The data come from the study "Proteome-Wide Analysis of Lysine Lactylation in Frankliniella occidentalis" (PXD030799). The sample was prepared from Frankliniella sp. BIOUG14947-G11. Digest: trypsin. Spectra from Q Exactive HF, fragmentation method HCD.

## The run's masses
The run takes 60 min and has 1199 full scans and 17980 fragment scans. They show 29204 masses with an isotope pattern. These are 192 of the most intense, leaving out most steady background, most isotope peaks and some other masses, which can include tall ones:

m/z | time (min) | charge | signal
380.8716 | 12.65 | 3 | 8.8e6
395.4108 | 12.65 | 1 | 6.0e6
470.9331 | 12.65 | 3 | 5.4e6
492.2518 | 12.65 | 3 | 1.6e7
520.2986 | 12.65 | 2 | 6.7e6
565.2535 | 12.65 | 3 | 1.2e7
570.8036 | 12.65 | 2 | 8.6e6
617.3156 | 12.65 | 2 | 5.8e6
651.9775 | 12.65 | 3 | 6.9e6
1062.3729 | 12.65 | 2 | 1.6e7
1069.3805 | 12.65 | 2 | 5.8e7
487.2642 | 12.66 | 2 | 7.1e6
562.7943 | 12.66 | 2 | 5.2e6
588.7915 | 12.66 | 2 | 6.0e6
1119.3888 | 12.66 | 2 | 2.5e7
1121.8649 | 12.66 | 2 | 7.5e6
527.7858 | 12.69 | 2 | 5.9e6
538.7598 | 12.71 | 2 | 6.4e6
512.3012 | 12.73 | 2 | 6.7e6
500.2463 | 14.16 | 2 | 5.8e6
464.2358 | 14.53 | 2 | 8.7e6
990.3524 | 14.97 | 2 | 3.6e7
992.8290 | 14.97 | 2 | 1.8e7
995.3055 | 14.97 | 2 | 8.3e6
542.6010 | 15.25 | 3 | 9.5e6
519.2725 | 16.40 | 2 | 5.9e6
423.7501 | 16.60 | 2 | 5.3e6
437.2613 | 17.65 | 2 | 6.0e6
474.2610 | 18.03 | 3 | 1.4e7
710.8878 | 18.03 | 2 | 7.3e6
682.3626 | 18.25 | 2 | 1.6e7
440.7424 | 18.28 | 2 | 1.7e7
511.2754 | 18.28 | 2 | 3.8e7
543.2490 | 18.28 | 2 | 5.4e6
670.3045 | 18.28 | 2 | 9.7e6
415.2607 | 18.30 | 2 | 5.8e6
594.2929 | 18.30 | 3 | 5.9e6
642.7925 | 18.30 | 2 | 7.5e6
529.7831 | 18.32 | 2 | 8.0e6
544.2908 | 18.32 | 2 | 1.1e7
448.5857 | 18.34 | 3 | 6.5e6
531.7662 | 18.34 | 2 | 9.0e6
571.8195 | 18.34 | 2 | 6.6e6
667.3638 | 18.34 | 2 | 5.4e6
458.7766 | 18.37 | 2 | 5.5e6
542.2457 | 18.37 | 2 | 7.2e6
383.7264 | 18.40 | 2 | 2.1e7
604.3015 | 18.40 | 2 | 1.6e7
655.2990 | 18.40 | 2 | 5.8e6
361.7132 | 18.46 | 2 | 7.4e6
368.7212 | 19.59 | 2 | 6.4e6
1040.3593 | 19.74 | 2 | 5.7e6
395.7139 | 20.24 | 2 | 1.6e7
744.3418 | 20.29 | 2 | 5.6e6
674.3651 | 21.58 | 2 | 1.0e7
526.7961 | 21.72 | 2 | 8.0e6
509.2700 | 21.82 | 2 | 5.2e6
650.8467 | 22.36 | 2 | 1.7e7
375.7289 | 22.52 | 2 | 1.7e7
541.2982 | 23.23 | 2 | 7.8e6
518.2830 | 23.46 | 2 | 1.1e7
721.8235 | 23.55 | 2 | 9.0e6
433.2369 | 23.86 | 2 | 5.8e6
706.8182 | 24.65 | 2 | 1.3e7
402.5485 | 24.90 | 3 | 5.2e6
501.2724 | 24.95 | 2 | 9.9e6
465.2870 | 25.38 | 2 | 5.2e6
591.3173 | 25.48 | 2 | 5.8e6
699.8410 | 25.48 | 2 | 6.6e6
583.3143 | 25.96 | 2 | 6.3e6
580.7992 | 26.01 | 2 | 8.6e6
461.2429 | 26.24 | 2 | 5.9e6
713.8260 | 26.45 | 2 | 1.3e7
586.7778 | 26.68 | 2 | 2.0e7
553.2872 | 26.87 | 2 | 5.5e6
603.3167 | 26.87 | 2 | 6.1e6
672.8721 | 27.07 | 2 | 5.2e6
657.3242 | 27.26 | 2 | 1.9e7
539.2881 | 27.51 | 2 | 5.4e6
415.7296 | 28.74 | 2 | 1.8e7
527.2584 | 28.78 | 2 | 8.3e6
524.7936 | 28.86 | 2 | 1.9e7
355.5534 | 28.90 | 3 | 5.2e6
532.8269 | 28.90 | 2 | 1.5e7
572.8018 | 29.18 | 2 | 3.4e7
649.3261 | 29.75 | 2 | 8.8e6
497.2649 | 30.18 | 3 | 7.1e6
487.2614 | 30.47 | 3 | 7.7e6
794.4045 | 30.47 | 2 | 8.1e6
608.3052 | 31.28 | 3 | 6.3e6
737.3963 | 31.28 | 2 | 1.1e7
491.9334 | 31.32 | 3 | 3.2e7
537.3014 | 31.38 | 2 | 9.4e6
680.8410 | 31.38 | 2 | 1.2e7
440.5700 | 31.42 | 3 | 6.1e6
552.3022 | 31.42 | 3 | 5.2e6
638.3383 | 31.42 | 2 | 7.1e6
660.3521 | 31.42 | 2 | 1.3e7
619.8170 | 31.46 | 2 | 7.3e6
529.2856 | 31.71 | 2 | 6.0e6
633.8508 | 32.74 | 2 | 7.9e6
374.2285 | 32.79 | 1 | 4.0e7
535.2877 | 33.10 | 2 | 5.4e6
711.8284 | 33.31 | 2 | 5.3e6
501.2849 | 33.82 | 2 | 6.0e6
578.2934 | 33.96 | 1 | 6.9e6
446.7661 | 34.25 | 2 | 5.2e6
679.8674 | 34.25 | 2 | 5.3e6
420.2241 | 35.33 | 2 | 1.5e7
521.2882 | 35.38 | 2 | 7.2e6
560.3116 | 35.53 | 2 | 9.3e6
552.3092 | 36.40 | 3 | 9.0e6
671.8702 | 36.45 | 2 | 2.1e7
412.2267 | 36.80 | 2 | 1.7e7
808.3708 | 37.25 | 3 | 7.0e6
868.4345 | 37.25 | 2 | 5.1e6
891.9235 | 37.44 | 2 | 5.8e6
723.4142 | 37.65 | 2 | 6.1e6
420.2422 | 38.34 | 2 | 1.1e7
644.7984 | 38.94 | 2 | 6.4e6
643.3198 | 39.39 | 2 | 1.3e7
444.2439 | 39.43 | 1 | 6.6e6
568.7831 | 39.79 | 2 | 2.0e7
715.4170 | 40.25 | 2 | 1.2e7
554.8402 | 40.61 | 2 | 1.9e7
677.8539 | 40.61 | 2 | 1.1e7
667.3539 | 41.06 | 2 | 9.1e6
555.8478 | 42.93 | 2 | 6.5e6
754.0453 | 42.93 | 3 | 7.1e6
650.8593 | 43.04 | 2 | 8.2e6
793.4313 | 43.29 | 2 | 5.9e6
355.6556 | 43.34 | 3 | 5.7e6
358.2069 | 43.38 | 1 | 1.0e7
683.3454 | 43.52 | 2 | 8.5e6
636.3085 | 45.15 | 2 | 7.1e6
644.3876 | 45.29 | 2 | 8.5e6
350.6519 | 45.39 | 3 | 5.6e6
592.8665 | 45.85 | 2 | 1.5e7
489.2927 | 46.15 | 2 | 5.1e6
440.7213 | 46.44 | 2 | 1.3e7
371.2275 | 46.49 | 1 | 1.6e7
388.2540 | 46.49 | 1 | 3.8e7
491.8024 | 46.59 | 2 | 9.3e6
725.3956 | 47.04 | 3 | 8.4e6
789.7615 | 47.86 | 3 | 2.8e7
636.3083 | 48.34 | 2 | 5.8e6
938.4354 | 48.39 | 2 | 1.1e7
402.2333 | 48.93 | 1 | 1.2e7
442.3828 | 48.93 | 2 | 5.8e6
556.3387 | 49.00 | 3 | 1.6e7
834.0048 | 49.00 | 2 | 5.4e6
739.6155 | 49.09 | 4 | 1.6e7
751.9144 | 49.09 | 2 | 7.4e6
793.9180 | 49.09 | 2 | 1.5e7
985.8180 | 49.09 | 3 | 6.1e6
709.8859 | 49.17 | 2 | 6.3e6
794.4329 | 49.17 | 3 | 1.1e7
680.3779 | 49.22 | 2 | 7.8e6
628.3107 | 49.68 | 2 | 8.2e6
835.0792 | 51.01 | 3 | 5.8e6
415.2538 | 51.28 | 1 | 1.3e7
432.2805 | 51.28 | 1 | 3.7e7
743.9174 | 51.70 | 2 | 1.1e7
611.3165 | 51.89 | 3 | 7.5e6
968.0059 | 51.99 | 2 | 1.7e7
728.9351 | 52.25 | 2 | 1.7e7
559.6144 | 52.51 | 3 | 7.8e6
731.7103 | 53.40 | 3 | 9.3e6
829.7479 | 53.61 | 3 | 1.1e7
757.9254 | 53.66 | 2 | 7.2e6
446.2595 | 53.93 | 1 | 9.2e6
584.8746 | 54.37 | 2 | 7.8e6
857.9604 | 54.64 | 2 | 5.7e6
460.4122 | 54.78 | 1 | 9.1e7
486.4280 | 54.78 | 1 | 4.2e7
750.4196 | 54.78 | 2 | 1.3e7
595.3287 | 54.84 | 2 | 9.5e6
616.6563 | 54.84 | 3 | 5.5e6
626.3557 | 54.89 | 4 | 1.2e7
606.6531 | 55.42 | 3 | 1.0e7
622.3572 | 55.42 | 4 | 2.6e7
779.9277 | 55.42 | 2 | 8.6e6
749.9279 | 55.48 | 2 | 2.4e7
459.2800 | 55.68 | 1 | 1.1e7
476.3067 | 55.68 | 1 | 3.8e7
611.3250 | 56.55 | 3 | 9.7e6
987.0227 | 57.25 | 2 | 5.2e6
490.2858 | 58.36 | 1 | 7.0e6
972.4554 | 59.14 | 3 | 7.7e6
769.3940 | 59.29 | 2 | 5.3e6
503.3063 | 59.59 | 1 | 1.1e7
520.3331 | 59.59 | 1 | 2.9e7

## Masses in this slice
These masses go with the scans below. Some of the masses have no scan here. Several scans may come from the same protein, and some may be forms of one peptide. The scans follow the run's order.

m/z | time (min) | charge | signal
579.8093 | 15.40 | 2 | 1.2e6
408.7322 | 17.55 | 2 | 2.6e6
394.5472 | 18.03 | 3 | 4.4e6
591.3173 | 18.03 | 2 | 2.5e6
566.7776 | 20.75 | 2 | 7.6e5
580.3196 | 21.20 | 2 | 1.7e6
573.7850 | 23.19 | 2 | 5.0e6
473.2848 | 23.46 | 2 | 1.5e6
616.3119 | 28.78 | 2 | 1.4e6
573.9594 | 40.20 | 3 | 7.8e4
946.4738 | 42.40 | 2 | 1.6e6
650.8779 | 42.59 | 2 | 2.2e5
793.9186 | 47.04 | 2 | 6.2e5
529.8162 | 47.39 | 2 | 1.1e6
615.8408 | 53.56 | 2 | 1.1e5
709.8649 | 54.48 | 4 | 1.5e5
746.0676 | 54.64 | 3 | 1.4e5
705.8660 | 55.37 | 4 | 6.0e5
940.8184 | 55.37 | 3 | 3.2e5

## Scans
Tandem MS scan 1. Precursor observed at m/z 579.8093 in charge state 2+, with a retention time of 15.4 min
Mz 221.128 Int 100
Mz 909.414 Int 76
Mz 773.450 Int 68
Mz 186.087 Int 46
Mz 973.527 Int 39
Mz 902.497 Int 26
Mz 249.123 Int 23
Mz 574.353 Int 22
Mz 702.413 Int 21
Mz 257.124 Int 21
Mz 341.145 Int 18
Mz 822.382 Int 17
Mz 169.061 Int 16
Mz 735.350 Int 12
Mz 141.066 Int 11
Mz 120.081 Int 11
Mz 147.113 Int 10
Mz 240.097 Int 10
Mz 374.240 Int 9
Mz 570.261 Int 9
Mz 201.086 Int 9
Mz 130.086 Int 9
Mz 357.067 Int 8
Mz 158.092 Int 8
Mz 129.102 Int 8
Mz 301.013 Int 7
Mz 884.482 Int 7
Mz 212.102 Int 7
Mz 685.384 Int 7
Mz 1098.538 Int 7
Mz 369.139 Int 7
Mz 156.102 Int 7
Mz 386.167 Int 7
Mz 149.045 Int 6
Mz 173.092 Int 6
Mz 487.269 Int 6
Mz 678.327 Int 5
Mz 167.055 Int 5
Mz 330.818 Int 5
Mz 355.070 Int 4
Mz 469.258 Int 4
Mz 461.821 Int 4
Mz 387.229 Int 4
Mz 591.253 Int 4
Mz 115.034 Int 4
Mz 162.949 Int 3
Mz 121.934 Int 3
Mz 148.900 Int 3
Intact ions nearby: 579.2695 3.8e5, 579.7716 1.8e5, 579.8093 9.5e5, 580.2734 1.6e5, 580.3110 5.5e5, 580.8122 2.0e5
Plausible peptides:
1. ANAEAQK[Lactyl]NIK | strong
Protein: Myosin heavy chain, muscle isoform X3 (LOC113201709, A0A9C6X1S5, Frankliniella occidentalis)
Labelled peaks: 129.102 -> y1-H2O, 130.086 -> y1-NH3, 147.113 -> y1, 158.092 -> a2, 169.061 -> b2-NH3, 173.092 -> internal-AE-CO, 186.087 -> b2, 201.086 -> internal-AE, 240.097 -> b3-NH3, 257.124 -> b3, 369.139 -> b4-NH3, 374.240 -> y3, 386.167 -> b4, 387.229 -> y6(2+), 487.269 -> y8(2+), 574.353 -> y4, 685.384 -> y5-NH3, 702.413 -> y5, 773.450 -> y6, 884.482 -> y7-H2O, 902.497 -> y7, 973.527 -> y8

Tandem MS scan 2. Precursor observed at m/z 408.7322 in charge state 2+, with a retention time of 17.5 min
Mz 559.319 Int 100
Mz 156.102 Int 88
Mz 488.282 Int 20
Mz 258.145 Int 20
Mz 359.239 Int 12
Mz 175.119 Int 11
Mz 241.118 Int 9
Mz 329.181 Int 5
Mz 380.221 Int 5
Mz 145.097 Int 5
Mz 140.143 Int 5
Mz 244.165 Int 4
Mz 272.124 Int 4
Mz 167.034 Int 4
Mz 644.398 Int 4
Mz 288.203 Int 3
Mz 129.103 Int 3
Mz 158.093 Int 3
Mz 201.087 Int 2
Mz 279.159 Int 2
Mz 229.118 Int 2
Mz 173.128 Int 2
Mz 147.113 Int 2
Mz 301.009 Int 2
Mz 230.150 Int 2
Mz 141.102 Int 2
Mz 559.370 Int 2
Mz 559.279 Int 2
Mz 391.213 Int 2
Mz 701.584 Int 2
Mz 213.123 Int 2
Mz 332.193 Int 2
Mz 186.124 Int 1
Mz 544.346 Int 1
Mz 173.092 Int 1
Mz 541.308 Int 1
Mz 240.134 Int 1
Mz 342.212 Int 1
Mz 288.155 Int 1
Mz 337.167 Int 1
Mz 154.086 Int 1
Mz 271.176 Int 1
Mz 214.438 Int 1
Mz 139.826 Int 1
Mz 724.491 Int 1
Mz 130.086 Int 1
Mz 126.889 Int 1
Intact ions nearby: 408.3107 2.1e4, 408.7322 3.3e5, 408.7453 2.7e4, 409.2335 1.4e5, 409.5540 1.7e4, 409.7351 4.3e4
Plausible peptides:
1. GK[Lactyl]AEALR | moderate
Protein: Myosin heavy chain, muscle isoform X3 (LOC113201709, A0A9C6X1S5, Frankliniella occidentalis), if the peptide is right
Labelled peaks: 158.093 -> y1-NH3, 173.092 -> internal-AE-CO, 175.119 -> y1, 201.087 -> internal-AE, 230.150 -> a2, 240.134 -> b2-H2O, 241.118 -> b2-NH3, 258.145 -> b2, 271.176 -> y2-NH3, 272.124 -> internal-AEA, 288.203 -> y2, 329.181 -> b3, 342.212 -> y3-NH3, 359.239 -> y3, 380.221 -> y6(2+), 488.282 -> y4, 541.308 -> y5-H2O, 559.319 -> y5

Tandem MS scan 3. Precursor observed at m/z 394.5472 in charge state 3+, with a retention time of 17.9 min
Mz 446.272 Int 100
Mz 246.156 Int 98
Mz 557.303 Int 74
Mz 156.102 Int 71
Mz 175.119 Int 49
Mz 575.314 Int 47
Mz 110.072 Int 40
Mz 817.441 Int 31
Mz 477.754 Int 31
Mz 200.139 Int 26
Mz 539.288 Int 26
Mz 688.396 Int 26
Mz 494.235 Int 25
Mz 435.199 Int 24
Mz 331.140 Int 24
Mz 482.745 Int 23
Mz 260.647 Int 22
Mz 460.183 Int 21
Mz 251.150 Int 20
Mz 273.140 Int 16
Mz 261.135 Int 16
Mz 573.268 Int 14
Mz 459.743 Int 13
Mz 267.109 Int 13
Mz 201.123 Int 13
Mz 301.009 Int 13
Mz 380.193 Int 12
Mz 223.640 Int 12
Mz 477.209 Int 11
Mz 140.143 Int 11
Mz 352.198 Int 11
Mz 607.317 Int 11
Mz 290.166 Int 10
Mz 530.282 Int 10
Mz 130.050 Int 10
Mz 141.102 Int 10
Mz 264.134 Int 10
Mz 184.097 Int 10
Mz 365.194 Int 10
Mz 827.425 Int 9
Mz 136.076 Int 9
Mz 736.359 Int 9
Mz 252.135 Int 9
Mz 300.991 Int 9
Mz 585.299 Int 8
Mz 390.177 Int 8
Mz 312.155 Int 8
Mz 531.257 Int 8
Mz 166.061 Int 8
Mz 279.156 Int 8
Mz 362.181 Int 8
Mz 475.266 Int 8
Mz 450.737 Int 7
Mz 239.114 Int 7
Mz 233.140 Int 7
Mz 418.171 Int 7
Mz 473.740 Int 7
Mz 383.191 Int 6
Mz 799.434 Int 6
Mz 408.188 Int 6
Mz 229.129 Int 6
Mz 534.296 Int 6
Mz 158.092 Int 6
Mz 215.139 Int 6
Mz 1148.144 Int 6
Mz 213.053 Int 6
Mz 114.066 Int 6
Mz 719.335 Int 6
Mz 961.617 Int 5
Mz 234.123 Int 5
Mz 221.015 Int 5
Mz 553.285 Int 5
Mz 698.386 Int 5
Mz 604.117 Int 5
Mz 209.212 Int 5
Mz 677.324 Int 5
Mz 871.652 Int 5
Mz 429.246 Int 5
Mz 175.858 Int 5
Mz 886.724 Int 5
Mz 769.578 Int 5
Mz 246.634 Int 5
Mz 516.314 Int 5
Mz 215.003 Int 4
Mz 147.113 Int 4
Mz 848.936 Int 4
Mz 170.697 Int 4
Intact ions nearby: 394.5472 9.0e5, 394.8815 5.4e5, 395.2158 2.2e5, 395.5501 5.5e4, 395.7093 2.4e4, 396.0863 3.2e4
Plausible peptides:
1. NIHEIEK[Lactyl]AR | strong
Protein: Myosin heavy chain, muscle isoform X3 (LOC113201709, A0A9C6X1S5, Frankliniella occidentalis)
Labelled peaks: 110.072 -> Imm-H, 158.092 -> y1-NH3, 175.119 -> y1, 200.139 -> a2, 223.640 -> y3(2+), 229.129 -> y2-NH3, 239.114 -> internal-HE-CO, 246.156 -> y2, 251.150 -> internal-IH, 267.109 -> internal-HE, 279.156 -> y4-H2O(2+), 362.181 -> internal-IHE-H2O, 365.194 -> b3, 380.193 -> internal-IHE, 429.246 -> y3-NH3, 446.272 -> y3, 477.209 -> b4-NH3, 477.754 -> y7(2+), 494.235 -> b4, 534.296 -> y8(2+), 557.303 -> y4-H2O, 575.314 -> y4, 607.317 -> b5, 688.396 -> y5, 719.335 -> b6-NH3, 736.359 -> b6, 799.434 -> y6-H2O, 817.441 -> y6

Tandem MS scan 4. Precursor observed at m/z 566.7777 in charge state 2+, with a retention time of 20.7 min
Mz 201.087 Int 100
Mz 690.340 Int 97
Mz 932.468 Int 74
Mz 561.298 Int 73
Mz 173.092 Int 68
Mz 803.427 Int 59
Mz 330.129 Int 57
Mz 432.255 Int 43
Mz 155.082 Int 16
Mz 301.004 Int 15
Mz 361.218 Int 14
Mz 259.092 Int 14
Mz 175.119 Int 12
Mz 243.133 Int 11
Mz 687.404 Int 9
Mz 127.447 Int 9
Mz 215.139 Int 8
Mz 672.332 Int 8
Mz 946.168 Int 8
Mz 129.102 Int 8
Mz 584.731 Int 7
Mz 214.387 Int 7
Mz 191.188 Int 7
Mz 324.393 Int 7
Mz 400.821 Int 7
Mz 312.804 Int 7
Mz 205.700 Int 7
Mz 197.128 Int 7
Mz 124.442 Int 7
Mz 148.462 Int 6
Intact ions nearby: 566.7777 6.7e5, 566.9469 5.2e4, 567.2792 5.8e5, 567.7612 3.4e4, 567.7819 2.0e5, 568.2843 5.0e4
Plausible peptides:
1. AEELEEAK[Carboxymethyl]R | moderate
Protein: Myosin heavy chain, muscle isoform X3 (LOC113201709, A0A9C6X1S5, Frankliniella occidentalis), if the peptide is right
Labelled peaks: 173.092 -> a2, 175.119 -> y1, 201.087 -> b2, 215.139 -> internal-EL-CO, 243.133 -> internal-EL, 259.092 -> internal-EE, 330.129 -> b3, 361.218 -> y2, 432.255 -> y3, 561.298 -> y4, 672.332 -> y5-H2O, 690.340 -> y5, 803.427 -> y6, 932.468 -> y7

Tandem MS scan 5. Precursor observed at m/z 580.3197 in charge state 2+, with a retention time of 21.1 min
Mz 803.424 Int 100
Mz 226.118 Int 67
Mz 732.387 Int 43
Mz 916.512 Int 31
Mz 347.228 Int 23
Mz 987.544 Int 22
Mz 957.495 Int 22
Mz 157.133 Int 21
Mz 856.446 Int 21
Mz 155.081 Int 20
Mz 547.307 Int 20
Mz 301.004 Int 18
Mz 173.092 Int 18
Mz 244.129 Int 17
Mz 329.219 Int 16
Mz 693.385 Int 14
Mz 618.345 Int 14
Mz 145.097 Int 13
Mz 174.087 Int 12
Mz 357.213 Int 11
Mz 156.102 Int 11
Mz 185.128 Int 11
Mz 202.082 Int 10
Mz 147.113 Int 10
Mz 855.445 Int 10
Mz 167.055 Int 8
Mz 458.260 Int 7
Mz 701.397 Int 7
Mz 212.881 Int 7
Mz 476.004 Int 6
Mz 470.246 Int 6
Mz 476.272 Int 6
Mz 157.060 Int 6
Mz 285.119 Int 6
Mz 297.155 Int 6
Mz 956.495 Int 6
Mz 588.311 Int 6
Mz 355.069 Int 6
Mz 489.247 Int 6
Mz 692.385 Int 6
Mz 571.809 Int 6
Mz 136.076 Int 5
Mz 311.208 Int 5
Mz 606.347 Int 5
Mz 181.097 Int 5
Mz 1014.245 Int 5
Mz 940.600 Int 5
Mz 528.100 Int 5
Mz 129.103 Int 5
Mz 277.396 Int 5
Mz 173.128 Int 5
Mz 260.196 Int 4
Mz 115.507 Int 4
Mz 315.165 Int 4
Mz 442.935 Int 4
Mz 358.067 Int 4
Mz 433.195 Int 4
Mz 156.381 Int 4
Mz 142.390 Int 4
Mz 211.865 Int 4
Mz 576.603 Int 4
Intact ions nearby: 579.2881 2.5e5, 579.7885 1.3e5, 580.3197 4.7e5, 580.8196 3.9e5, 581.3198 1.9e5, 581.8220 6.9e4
Plausible peptides:
1. ATAIANAAEK[Lactyl]K | strong
Protein: Myosin heavy chain, muscle isoform X3 (LOC113201709, A0A9C6X1S5, Frankliniella occidentalis)
Labelled peaks: 129.103 -> y1-H2O, 145.097 -> a2, 147.113 -> y1, 155.081 -> b2-H2O, 157.133 -> internal-AI-CO, 173.092 -> b2, 185.128 -> internal-AI, 226.118 -> b3-H2O, 244.129 -> b3, 329.219 -> y2-H2O, 347.228 -> y2, 357.213 -> b4, 458.260 -> y3-H2O, 476.272 -> y3, 547.307 -> y4, 571.809 -> precursor-NH3(2+), 618.345 -> y5, 732.387 -> y6, 803.424 -> y7, 916.512 -> y8, 987.544 -> y9

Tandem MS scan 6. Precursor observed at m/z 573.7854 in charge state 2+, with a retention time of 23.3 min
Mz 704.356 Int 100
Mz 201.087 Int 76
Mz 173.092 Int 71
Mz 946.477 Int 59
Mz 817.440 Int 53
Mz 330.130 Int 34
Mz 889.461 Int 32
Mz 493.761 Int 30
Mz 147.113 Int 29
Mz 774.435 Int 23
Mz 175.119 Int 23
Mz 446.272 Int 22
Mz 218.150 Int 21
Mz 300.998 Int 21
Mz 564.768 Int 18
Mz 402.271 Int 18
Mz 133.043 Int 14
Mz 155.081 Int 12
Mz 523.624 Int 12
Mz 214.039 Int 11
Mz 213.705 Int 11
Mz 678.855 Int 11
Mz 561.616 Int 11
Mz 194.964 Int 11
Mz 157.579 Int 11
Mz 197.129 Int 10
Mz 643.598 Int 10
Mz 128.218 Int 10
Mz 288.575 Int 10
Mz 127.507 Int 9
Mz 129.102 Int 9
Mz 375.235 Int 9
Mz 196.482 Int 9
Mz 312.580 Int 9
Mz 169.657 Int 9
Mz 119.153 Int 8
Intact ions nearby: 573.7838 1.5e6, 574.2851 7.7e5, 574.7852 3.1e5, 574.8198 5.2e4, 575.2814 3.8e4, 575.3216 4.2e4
Plausible peptides:
1. AEELEEAK[Lactyl]R | moderate
Protein: Myosin heavy chain, muscle isoform X3 (LOC113201709, A0A9C6X1S5, Frankliniella occidentalis), if the peptide is right
Labelled peaks: 173.092 -> a2, 175.119 -> y1, 201.087 -> b2, 330.130 -> b3, 375.235 -> y2, 446.272 -> y3, 704.356 -> y5, 817.440 -> y6, 946.477 -> y7

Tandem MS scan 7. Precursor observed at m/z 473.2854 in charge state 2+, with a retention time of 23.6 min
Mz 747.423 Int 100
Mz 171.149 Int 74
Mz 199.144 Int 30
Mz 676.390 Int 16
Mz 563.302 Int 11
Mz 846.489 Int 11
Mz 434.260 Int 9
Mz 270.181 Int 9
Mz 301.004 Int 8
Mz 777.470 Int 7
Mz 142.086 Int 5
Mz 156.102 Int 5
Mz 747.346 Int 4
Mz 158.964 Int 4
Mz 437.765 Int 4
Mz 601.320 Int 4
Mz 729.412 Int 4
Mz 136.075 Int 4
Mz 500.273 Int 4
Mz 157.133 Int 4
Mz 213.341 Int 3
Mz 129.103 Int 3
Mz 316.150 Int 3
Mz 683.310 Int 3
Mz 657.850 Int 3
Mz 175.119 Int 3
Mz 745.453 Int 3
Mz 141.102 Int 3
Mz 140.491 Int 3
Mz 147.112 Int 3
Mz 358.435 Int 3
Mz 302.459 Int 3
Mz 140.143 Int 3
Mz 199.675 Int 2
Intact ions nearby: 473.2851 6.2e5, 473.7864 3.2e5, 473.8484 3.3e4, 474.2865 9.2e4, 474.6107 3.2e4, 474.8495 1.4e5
Plausible peptides:
1. VVALEK[Carboxymethyl]TK | moderate
Protein: Myosin heavy chain, muscle isoform X3 (LOC113201709, A0A9C6X1S5, Frankliniella occidentalis), if the peptide is right
Labelled peaks: 129.103 -> y1-H2O, 147.112 -> y1, 171.149 -> a2, 199.144 -> b2, 270.181 -> b3, 316.150 -> internal-EK[Carboxymethyl], 434.260 -> y3, 500.273 -> internal-ALEK[Carboxymethyl], 563.302 -> y4, 676.390 -> y5, 729.412 -> y6-H2O, 747.423 -> y6, 846.489 -> y7

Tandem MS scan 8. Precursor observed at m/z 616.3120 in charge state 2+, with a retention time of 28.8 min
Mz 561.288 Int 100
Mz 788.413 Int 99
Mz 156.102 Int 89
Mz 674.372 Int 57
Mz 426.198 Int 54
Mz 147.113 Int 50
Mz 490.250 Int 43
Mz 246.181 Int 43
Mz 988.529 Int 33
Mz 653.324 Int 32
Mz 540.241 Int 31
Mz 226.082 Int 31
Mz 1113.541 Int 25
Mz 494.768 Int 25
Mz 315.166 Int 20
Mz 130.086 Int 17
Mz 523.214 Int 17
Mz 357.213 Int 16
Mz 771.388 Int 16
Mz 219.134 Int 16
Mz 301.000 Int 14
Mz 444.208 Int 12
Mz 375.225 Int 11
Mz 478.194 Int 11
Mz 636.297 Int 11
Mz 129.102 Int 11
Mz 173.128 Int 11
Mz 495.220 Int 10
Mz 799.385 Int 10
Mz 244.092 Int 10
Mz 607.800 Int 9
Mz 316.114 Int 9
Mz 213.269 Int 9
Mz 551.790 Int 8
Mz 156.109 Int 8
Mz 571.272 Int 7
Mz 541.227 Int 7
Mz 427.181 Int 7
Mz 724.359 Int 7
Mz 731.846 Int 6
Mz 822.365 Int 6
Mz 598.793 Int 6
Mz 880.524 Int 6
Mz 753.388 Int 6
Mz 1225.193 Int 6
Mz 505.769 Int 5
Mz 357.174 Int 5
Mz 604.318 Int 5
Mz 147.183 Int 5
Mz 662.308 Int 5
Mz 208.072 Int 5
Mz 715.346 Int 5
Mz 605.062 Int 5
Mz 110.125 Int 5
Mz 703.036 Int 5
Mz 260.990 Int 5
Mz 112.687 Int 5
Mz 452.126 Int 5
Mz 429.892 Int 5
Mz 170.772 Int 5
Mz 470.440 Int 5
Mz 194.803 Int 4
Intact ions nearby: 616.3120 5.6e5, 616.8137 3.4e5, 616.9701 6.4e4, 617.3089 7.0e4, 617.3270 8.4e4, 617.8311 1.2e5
Plausible peptides:
1. ENK[Lactyl]NLADEVK | strong
Protein: Myosin heavy chain, muscle isoform X3 (LOC113201709, A0A9C6X1S5, Frankliniella occidentalis)
Labelled peaks: 129.102 -> y1-H2O, 130.086 -> y1-NH3, 147.113 -> y1, 226.082 -> b2-H2O, 244.092 -> b2, 246.181 -> y2, 315.166 -> internal-NK[Lactyl], 316.114 -> internal-ADE, 357.213 -> y3-H2O, 375.225 -> y3, 426.198 -> b3-H2O, 427.181 -> b3-NH3, 444.208 -> b3, 490.250 -> y4, 494.768 -> y8(2+), 540.241 -> b4-H2O, 541.227 -> b4-NH3, 551.790 -> y9(2+), 561.288 -> y5, 607.800 -> precursor-NH3(2+), 653.324 -> b5-H2O, 674.372 -> y6, 724.359 -> b6-H2O, 771.388 -> y7-NH3, 788.413 -> y7, 988.529 -> y8

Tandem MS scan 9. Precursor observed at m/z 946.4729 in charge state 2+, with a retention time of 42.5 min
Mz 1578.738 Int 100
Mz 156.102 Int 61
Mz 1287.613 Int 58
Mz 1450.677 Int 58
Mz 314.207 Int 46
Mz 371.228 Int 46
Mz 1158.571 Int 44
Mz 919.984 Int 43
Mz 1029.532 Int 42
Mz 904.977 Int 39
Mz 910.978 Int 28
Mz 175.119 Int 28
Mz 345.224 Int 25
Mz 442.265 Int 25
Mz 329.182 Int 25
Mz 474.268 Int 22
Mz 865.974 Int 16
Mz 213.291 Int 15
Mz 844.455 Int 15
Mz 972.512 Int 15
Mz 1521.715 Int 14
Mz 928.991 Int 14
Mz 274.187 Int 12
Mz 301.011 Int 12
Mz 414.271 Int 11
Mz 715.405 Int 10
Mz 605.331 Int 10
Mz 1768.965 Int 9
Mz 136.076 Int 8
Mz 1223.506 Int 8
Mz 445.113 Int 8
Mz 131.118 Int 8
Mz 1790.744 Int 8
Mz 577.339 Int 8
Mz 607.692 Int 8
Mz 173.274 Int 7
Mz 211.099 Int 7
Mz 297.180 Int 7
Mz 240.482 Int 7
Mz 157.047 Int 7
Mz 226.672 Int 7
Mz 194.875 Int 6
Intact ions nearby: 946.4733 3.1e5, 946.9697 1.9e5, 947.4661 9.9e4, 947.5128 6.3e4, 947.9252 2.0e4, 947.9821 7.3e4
Plausible peptides:
1. LK[Lactyl]GAYEEGQEQLEAVR | strong
Protein: Myosin heavy chain, muscle isoform X3 (LOC113201709, A0A9C6X1S5, Frankliniella occidentalis)
Labelled peaks: 136.076 -> Imm-Y, 175.119 -> y1, 274.187 -> y2, 297.180 -> b2-NH3, 314.207 -> b2, 329.182 -> internal-K[Lactyl]GA, 345.224 -> y3, 371.228 -> b3, 414.271 -> a4, 442.265 -> b4, 474.268 -> y4, 605.331 -> b5, 715.405 -> y6, 844.455 -> y7, 972.512 -> y8, 1029.532 -> y9, 1158.571 -> y10, 1287.613 -> y11, 1450.677 -> y12, 1521.715 -> y13, 1578.738 -> y14

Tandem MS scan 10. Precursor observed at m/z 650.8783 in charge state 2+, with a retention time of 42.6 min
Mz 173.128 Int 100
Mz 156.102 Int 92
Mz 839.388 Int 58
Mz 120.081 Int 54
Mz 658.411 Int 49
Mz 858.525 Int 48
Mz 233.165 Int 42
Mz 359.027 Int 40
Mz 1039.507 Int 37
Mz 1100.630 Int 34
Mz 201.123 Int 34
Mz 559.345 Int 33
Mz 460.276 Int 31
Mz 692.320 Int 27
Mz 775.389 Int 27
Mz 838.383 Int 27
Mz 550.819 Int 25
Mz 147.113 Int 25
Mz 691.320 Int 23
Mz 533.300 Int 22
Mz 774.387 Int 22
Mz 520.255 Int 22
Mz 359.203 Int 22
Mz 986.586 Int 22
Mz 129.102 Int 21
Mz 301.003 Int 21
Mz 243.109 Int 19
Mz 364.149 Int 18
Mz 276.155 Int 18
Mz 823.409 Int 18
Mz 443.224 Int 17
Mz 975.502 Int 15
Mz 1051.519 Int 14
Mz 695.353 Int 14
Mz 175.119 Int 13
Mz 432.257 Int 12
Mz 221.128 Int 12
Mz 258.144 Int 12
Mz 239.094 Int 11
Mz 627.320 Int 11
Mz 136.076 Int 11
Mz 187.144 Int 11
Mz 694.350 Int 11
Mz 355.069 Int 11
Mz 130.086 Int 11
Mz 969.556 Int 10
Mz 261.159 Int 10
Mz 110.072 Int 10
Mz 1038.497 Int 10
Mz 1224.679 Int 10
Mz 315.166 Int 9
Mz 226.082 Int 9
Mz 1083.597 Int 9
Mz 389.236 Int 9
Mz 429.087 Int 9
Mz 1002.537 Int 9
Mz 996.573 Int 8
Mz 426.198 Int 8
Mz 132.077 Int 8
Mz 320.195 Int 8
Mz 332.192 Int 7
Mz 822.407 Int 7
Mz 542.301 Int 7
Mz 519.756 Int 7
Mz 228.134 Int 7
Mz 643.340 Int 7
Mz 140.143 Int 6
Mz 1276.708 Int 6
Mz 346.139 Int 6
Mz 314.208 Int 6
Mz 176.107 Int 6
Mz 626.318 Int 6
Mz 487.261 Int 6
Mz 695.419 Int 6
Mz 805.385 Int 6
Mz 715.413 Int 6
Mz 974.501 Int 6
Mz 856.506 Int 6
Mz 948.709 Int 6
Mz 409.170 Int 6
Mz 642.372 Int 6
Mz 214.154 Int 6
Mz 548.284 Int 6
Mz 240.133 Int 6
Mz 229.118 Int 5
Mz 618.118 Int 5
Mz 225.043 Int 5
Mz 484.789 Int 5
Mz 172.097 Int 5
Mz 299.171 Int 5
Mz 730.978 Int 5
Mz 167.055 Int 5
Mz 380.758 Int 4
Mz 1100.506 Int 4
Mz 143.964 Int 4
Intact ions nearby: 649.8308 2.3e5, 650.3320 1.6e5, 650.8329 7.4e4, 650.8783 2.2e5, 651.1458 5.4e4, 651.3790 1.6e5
Plausible peptides:
1. SLNQK[Lactyl]VVALEK | strong
Protein: Myosin heavy chain, muscle isoform X3 (LOC113201709, A0A9C6X1S5, Frankliniella occidentalis)
Labelled peaks: 129.102 -> y1-H2O, 130.086 -> y1-NH3, 147.113 -> y1, 173.128 -> a2, 201.123 -> b2, 258.144 -> y2-H2O, 276.155 -> y2, 315.166 -> b3, 389.236 -> y3, 426.198 -> b4-NH3, 443.224 -> b4, 460.276 -> y4, 484.789 -> y8-H2O(2+), 542.301 -> y9-NH3(2+), 550.819 -> y9(2+), 559.345 -> y5, 626.318 -> b5-NH3, 643.340 -> b5, 658.411 -> y6, 858.525 -> y7, 969.556 -> y8-NH3, 986.586 -> y8, 1083.597 -> y9-NH3, 1100.630 -> y9

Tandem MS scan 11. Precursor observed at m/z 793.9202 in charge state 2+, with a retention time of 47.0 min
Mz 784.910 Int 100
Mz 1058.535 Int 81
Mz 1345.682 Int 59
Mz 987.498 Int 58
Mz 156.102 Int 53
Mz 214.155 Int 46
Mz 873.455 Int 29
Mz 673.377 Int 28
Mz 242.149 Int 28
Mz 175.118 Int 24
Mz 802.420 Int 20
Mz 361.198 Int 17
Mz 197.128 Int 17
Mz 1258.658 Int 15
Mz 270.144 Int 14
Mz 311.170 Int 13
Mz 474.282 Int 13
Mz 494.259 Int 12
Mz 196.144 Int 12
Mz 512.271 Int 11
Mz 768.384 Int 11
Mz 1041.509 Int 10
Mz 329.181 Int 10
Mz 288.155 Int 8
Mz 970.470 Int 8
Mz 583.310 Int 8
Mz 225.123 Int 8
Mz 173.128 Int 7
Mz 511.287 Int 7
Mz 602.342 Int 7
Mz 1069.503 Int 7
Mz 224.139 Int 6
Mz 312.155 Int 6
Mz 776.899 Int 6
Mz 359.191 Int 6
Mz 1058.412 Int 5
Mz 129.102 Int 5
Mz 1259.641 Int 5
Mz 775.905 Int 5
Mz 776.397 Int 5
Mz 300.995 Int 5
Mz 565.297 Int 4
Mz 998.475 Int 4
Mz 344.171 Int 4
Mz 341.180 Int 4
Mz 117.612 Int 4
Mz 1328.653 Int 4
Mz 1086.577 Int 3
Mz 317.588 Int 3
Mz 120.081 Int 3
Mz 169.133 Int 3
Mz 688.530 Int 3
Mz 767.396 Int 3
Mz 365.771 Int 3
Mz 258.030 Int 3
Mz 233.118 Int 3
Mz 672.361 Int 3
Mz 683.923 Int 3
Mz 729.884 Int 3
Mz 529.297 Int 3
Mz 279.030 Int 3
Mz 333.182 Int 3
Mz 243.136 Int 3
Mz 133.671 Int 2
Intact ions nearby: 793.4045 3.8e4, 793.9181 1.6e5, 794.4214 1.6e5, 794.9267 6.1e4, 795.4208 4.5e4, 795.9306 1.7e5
Plausible peptides:
1. QLSK[Lactyl]ANAEAQLWR | strong
Protein: Myosin heavy chain, muscle isoform X3 (LOC113201709, A0A9C6X1S5, Frankliniella occidentalis)
Labelled peaks: 175.118 -> y1, 214.155 -> a2, 224.139 -> b2-H2O, 225.123 -> b2-NH3, 242.149 -> b2, 270.144 -> internal-SK[Lactyl]-H2O, 288.155 -> internal-SK[Lactyl], 311.170 -> b3-H2O, 312.155 -> b3-NH3, 329.181 -> b3, 341.180 -> internal-SK[Lactyl]A-H2O, 344.171 -> y2-NH3, 359.191 -> internal-SK[Lactyl]A, 361.198 -> y2, 474.282 -> y3, 511.287 -> b4-H2O, 512.271 -> b4-NH3, 529.297 -> b4, 583.310 -> b5-NH3, 602.342 -> y4, 673.377 -> y5, 729.884 -> y12(2+), 767.396 -> b7-H2O, 768.384 -> b7-NH3, 784.910 -> precursor-H2O(2+), 802.420 -> y6, 873.455 -> y7, 970.470 -> y8-NH3, 987.498 -> y8, 1041.509 -> y9-NH3, 1058.535 -> y9, 1258.658 -> y10, 1328.653 -> y11-NH3, 1345.682 -> y11

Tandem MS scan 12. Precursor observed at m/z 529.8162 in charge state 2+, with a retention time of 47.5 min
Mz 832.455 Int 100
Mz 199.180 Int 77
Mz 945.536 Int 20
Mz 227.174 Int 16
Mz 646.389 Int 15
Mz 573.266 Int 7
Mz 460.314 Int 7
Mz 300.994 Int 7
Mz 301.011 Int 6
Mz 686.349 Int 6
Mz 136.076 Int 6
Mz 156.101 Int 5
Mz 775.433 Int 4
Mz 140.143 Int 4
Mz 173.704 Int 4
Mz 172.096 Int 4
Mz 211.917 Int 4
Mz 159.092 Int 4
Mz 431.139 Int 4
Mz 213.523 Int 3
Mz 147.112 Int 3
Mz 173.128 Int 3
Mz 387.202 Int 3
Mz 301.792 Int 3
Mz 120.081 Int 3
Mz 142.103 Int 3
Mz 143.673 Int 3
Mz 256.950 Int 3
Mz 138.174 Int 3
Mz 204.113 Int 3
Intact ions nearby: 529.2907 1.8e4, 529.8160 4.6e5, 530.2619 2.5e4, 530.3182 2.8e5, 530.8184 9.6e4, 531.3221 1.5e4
Plausible peptides:
1. IIGEWK[Lactyl]LK | strong
Protein: Myosin heavy chain, muscle isoform X3 (LOC113201709, A0A9C6X1S5, Frankliniella occidentalis)
Labelled peaks: 147.112 -> y1, 159.092 -> Imm-W, 199.180 -> a2, 227.174 -> b2, 387.202 -> internal-WK[Lactyl], 460.314 -> y3, 573.266 -> internal-GEWK[Lactyl], 646.389 -> y4, 775.433 -> y5, 832.455 -> y6, 945.536 -> y7

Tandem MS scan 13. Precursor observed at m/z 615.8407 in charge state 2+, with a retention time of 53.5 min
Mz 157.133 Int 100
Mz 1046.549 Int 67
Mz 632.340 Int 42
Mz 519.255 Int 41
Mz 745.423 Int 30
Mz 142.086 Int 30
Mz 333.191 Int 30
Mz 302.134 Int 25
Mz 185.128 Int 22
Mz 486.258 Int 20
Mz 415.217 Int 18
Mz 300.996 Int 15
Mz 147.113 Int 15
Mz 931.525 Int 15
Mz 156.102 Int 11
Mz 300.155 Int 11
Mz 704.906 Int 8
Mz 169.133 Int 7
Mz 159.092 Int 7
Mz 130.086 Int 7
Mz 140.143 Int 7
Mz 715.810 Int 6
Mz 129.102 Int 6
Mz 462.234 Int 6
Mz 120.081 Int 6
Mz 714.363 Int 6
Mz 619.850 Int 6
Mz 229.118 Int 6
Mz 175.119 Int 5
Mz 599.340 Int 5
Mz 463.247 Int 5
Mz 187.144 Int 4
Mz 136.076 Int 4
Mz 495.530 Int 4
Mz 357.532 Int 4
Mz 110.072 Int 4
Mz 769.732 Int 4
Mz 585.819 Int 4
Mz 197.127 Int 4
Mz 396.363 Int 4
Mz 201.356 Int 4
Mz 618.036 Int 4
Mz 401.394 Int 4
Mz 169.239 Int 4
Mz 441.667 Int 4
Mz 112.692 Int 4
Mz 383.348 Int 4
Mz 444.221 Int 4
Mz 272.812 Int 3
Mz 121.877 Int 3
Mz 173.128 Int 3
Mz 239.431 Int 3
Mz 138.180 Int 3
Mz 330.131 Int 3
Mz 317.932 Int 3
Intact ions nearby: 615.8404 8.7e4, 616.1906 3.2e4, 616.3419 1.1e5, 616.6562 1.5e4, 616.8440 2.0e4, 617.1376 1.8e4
Plausible peptides:
1. AIDK[Carboxymethyl]IIGEWK | moderate
Protein: Myosin heavy chain, muscle isoform X3 (LOC113201709, A0A9C6X1S5, Frankliniella occidentalis), if the peptide is right
Labelled peaks: 129.102 -> y1-H2O, 130.086 -> y1-NH3, 147.113 -> y1, 157.133 -> a2, 159.092 -> Imm-W, 185.128 -> b2, 229.118 -> internal-ID, 300.155 -> b3, 302.134 -> internal-DK[Carboxymethyl], 333.191 -> y2, 415.217 -> internal-IDK[Carboxymethyl], 444.221 -> y3-H2O, 462.234 -> y3, 486.258 -> b4, 519.255 -> y4, 599.340 -> b5, 632.340 -> y5, 745.423 -> y6, 931.525 -> y7, 1046.549 -> y8

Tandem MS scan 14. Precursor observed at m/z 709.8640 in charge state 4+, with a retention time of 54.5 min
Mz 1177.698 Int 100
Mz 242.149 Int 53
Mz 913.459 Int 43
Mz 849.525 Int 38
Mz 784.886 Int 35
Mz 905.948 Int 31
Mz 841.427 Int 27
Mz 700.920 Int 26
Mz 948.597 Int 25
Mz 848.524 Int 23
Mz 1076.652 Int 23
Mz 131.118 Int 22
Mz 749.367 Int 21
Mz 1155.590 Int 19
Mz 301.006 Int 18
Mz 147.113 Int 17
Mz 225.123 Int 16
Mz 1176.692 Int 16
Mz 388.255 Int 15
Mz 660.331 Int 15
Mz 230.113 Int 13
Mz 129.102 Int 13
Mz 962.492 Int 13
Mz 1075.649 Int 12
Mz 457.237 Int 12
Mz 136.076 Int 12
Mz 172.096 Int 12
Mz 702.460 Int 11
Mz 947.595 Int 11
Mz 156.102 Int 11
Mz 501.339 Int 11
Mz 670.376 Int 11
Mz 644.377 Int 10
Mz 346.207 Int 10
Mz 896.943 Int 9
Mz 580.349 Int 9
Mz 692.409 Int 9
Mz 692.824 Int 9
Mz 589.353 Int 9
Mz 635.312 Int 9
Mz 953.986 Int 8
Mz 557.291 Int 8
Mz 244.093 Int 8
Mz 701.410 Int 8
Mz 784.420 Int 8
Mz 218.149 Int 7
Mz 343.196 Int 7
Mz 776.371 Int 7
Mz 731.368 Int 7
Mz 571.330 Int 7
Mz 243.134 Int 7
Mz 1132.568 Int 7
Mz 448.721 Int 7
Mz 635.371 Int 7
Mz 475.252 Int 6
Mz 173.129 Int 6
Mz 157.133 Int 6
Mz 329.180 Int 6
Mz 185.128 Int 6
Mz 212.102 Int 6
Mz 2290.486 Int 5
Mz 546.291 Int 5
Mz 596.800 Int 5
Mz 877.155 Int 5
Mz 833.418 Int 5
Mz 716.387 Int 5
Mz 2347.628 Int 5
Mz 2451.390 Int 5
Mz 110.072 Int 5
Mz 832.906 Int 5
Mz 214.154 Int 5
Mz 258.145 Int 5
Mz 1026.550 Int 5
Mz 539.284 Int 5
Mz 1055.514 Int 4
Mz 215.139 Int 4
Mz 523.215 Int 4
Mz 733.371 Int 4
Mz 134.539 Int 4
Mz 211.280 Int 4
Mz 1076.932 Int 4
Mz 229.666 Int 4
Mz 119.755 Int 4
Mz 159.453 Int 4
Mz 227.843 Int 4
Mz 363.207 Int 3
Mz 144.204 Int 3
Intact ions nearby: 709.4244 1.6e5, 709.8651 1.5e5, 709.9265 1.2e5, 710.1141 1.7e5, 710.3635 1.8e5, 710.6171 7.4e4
Plausible peptides:
1. KLEADINELEIALDHAN[Deamidated]K[hydroxyisobutyryl]ANAEAQK at M+1 | strong
Protein: Myosin heavy chain, muscle isoform X3 (LOC113201709, A0A9C6X1S5, Frankliniella occidentalis)
Labelled peaks: 110.072 -> Imm-H, 129.102 -> y1-H2O, 147.113 -> y1, 258.145 -> y2-NH3, 329.180 -> y3-NH3, 346.207 -> y3, 448.721 -> b8-NH3(2+), 457.237 -> b8(2+), 475.252 -> y4, 539.284 -> b5-H2O, 546.291 -> y5, 557.291 -> b5, 660.331 -> y6, 670.376 -> b6, 731.368 -> y7, 784.420 -> b7, 896.943 -> y16-NH3(2+), 913.459 -> b8, 1026.550 -> b9, 1155.590 -> b10

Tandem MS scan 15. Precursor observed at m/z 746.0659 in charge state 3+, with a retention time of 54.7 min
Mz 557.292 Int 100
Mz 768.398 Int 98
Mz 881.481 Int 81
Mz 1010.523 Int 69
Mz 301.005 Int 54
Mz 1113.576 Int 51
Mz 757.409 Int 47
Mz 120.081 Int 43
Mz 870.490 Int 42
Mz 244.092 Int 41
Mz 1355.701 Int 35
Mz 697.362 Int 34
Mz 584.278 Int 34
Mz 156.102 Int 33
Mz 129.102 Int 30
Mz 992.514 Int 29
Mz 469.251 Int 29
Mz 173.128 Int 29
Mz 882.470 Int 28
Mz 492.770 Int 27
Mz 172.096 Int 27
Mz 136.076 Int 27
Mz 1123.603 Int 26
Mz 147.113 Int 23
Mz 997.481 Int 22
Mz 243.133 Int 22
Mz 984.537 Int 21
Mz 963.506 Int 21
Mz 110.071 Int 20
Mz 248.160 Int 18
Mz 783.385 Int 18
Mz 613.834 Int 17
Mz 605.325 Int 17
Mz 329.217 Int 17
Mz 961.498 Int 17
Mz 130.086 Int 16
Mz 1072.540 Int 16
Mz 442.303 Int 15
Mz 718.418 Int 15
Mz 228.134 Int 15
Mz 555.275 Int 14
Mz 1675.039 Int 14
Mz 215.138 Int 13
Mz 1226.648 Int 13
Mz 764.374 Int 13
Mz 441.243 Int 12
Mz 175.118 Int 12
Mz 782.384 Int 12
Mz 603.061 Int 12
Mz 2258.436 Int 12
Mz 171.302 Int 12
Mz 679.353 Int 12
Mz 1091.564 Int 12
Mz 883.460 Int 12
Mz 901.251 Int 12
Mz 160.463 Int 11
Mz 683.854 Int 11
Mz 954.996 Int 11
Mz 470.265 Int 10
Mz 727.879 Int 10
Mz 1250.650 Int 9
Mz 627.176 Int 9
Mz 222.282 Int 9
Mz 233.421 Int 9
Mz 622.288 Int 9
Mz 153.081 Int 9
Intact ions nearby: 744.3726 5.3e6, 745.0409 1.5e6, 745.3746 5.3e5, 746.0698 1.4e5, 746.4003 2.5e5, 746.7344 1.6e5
Plausible peptides:
1. K[Lactyl]KLEADINELEIALDHANK | weak
2. KK[Lactyl]LEADINELEIALDHANK | very weak
The doubt is over which residue is modified.
Protein: Myosin heavy chain, muscle isoform X3 (LOC113201709, A0A9C6X1S5, Frankliniella occidentalis)
Labelled peaks under the best match: 110.071 -> Imm-H, 129.102 -> y1-H2O, 130.086 -> y1-NH3, 147.113 -> y1, 173.128 -> a1, 215.138 -> internal-LE-CO, 228.134 -> internal-IN, 243.133 -> internal-LE, 244.092 -> internal-NE, 329.217 -> b2, 441.243 -> y8(2+), 442.303 -> b3, 469.251 -> y4, 492.770 -> b8(2+), 557.292 -> b9(2+), 584.278 -> y5, 605.325 -> b10-NH3(2+), 613.834 -> b10(2+), 679.353 -> y6-H2O, 683.854 -> y12(2+), 697.362 -> y6, 757.409 -> b6, 768.398 -> y7, 870.490 -> b7, 881.481 -> y8, 984.537 -> b8, 992.514 -> y9-H2O, 1010.523 -> y9, 1113.576 -> b9, 1123.603 -> y10, 1226.648 -> b10, 1355.701 -> b11

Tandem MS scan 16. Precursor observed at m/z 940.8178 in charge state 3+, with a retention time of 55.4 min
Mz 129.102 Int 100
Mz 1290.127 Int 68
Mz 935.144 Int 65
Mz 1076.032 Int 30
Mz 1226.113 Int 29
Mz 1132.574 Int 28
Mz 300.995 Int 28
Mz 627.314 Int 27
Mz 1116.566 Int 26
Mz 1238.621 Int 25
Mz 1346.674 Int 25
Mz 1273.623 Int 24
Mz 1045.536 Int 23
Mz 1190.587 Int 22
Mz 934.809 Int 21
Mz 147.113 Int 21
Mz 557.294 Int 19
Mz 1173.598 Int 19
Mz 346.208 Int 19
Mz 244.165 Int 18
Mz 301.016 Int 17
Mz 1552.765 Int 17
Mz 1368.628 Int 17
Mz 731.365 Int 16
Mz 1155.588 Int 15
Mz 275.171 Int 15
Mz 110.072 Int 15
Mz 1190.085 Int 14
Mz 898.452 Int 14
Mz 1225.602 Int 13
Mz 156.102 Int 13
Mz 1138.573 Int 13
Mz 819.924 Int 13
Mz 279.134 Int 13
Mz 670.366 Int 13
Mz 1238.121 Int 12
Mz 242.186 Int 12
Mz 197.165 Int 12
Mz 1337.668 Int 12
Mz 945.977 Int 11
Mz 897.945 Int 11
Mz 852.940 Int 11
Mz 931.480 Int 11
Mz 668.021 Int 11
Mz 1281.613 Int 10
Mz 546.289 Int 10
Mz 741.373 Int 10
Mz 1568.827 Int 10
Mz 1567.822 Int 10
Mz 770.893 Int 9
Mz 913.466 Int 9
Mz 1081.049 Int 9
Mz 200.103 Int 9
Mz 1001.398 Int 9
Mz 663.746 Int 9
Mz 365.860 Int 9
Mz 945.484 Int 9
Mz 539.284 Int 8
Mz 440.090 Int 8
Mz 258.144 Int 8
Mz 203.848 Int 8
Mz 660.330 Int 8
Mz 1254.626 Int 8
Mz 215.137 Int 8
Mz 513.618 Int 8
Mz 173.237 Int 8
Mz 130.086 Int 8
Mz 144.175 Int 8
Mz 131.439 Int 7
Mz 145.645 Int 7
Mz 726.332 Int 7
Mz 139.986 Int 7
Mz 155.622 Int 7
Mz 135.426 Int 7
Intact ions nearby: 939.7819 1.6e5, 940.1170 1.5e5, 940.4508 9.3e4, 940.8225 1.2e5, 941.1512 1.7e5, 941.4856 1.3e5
Plausible peptides:
1. KLEADINELEIALDHANK[Lactyl]ANAEAQK | strong
Protein: Myosin heavy chain, muscle isoform X3 (LOC113201709, A0A9C6X1S5, Frankliniella occidentalis)
Labelled peaks: 110.072 -> Imm-H, 129.102 -> y1-H2O, 130.086 -> y1-NH3, 147.113 -> y1, 200.103 -> internal-AQ, 242.186 -> b2, 258.144 -> y2-NH3, 275.171 -> y2, 346.208 -> y3, 539.284 -> b5-H2O, 546.289 -> y5, 557.294 -> b5, 627.314 -> y11(2+), 660.330 -> y6, 670.366 -> b6, 731.365 -> y7, 741.373 -> y13(2+), 852.940 -> b15(2+), 897.945 -> y16(2+), 898.452 -> y16(2+) M+1, 913.466 -> b8, 931.480 -> y8, 934.809 -> precursor-H2O(3+), 935.144 -> precursor-NH3(3+), 945.484 -> b17(2+), 945.977 -> y17-NH3(2+), 1045.536 -> y9, 1076.032 -> y19(2+), 1081.049 -> b19(2+), 1116.566 -> y10, 1132.574 -> y20(2+), 1138.573 -> b10-NH3, 1155.588 -> b10, 1173.598 -> b21(2+), 1190.085 -> y21(2+), 1190.587 -> y21(2+) M+1, 1225.602 -> y22(2+), 1226.113 -> y22(2+) M+1, 1238.121 -> b22(2+), 1238.621 -> b22(2+) M+1, 1273.623 -> b23(2+), 1281.613 -> y23-NH3(2+), 1290.127 -> y23(2+), 1337.668 -> b24(2+), 1346.674 -> y24(2+), 1368.628 -> y12, 1552.765 -> y14, 1567.822 -> b14, 1568.827 -> b14 M+1

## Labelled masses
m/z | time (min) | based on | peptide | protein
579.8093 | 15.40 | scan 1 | ANAEAQK[Lactyl]NIK | Myosin heavy chain, muscle isoform X3 (A0A9C6X1S5)
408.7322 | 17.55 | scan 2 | GK[Lactyl]AEALR (uncertain) | Myosin heavy chain, muscle isoform X3 (A0A9C6X1S5), if the peptide is right
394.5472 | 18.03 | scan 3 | NIHEIEK[Lactyl]AR | Myosin heavy chain, muscle isoform X3 (A0A9C6X1S5)
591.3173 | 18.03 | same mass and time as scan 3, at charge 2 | NIHEIEK[Lactyl]AR | Myosin heavy chain, muscle isoform X3 (A0A9C6X1S5)
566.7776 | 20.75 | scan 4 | AEELEEAK[Carboxymethyl]R (uncertain) | Myosin heavy chain, muscle isoform X3 (A0A9C6X1S5), if the peptide is right
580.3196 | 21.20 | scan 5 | ATAIANAAEK[Lactyl]K | Myosin heavy chain, muscle isoform X3 (A0A9C6X1S5)
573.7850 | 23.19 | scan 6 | AEELEEAK[Lactyl]R (uncertain) | Myosin heavy chain, muscle isoform X3 (A0A9C6X1S5), if the peptide is right
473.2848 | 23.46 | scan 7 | VVALEK[Carboxymethyl]TK (uncertain) | Myosin heavy chain, muscle isoform X3 (A0A9C6X1S5), if the peptide is right
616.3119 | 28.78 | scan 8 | ENK[Lactyl]NLADEVK | Myosin heavy chain, muscle isoform X3 (A0A9C6X1S5)
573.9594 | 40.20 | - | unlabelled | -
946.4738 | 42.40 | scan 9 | LK[Lactyl]GAYEEGQEQLEAVR | Myosin heavy chain, muscle isoform X3 (A0A9C6X1S5)
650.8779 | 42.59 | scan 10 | SLNQK[Lactyl]VVALEK | Myosin heavy chain, muscle isoform X3 (A0A9C6X1S5)
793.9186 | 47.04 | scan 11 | QLSK[Lactyl]ANAEAQLWR | Myosin heavy chain, muscle isoform X3 (A0A9C6X1S5)
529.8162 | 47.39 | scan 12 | IIGEWK[Lactyl]LK | Myosin heavy chain, muscle isoform X3 (A0A9C6X1S5)
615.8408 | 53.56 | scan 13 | AIDK[Carboxymethyl]IIGEWK (uncertain) | Myosin heavy chain, muscle isoform X3 (A0A9C6X1S5), if the peptide is right
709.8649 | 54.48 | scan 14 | KLEADINELEIALDHAN[Deamidated]K[hydroxyisobutyryl]ANAEAQK at M+1 | Myosin heavy chain, muscle isoform X3 (A0A9C6X1S5)
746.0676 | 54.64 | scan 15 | K[Lactyl]KLEADINELEIALDHANK (site uncertain) | Myosin heavy chain, muscle isoform X3 (A0A9C6X1S5)
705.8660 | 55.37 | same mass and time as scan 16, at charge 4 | KLEADINELEIALDHANK[Lactyl]ANAEAQK | Myosin heavy chain, muscle isoform X3 (A0A9C6X1S5)
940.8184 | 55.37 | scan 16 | KLEADINELEIALDHANK[Lactyl]ANAEAQK | Myosin heavy chain, muscle isoform X3 (A0A9C6X1S5)

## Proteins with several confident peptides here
- Scans 1, 3, 5, 8, 9, 10, 11, 12, 14, 15 and 16: 10 peptides of Myosin heavy chain, muscle isoform X3 (LOC113201709, A0A9C6X1S5, Frankliniella occidentalis). These scans cover residues 1366-1378, 1412-1422, 1441-1451, 1458-1465, 1490-1505, 1507-1516, 1528-1536 and 1622-1650 of its 1968 residues. Scans 2, 4, 6, 7 and 13 may belong here too.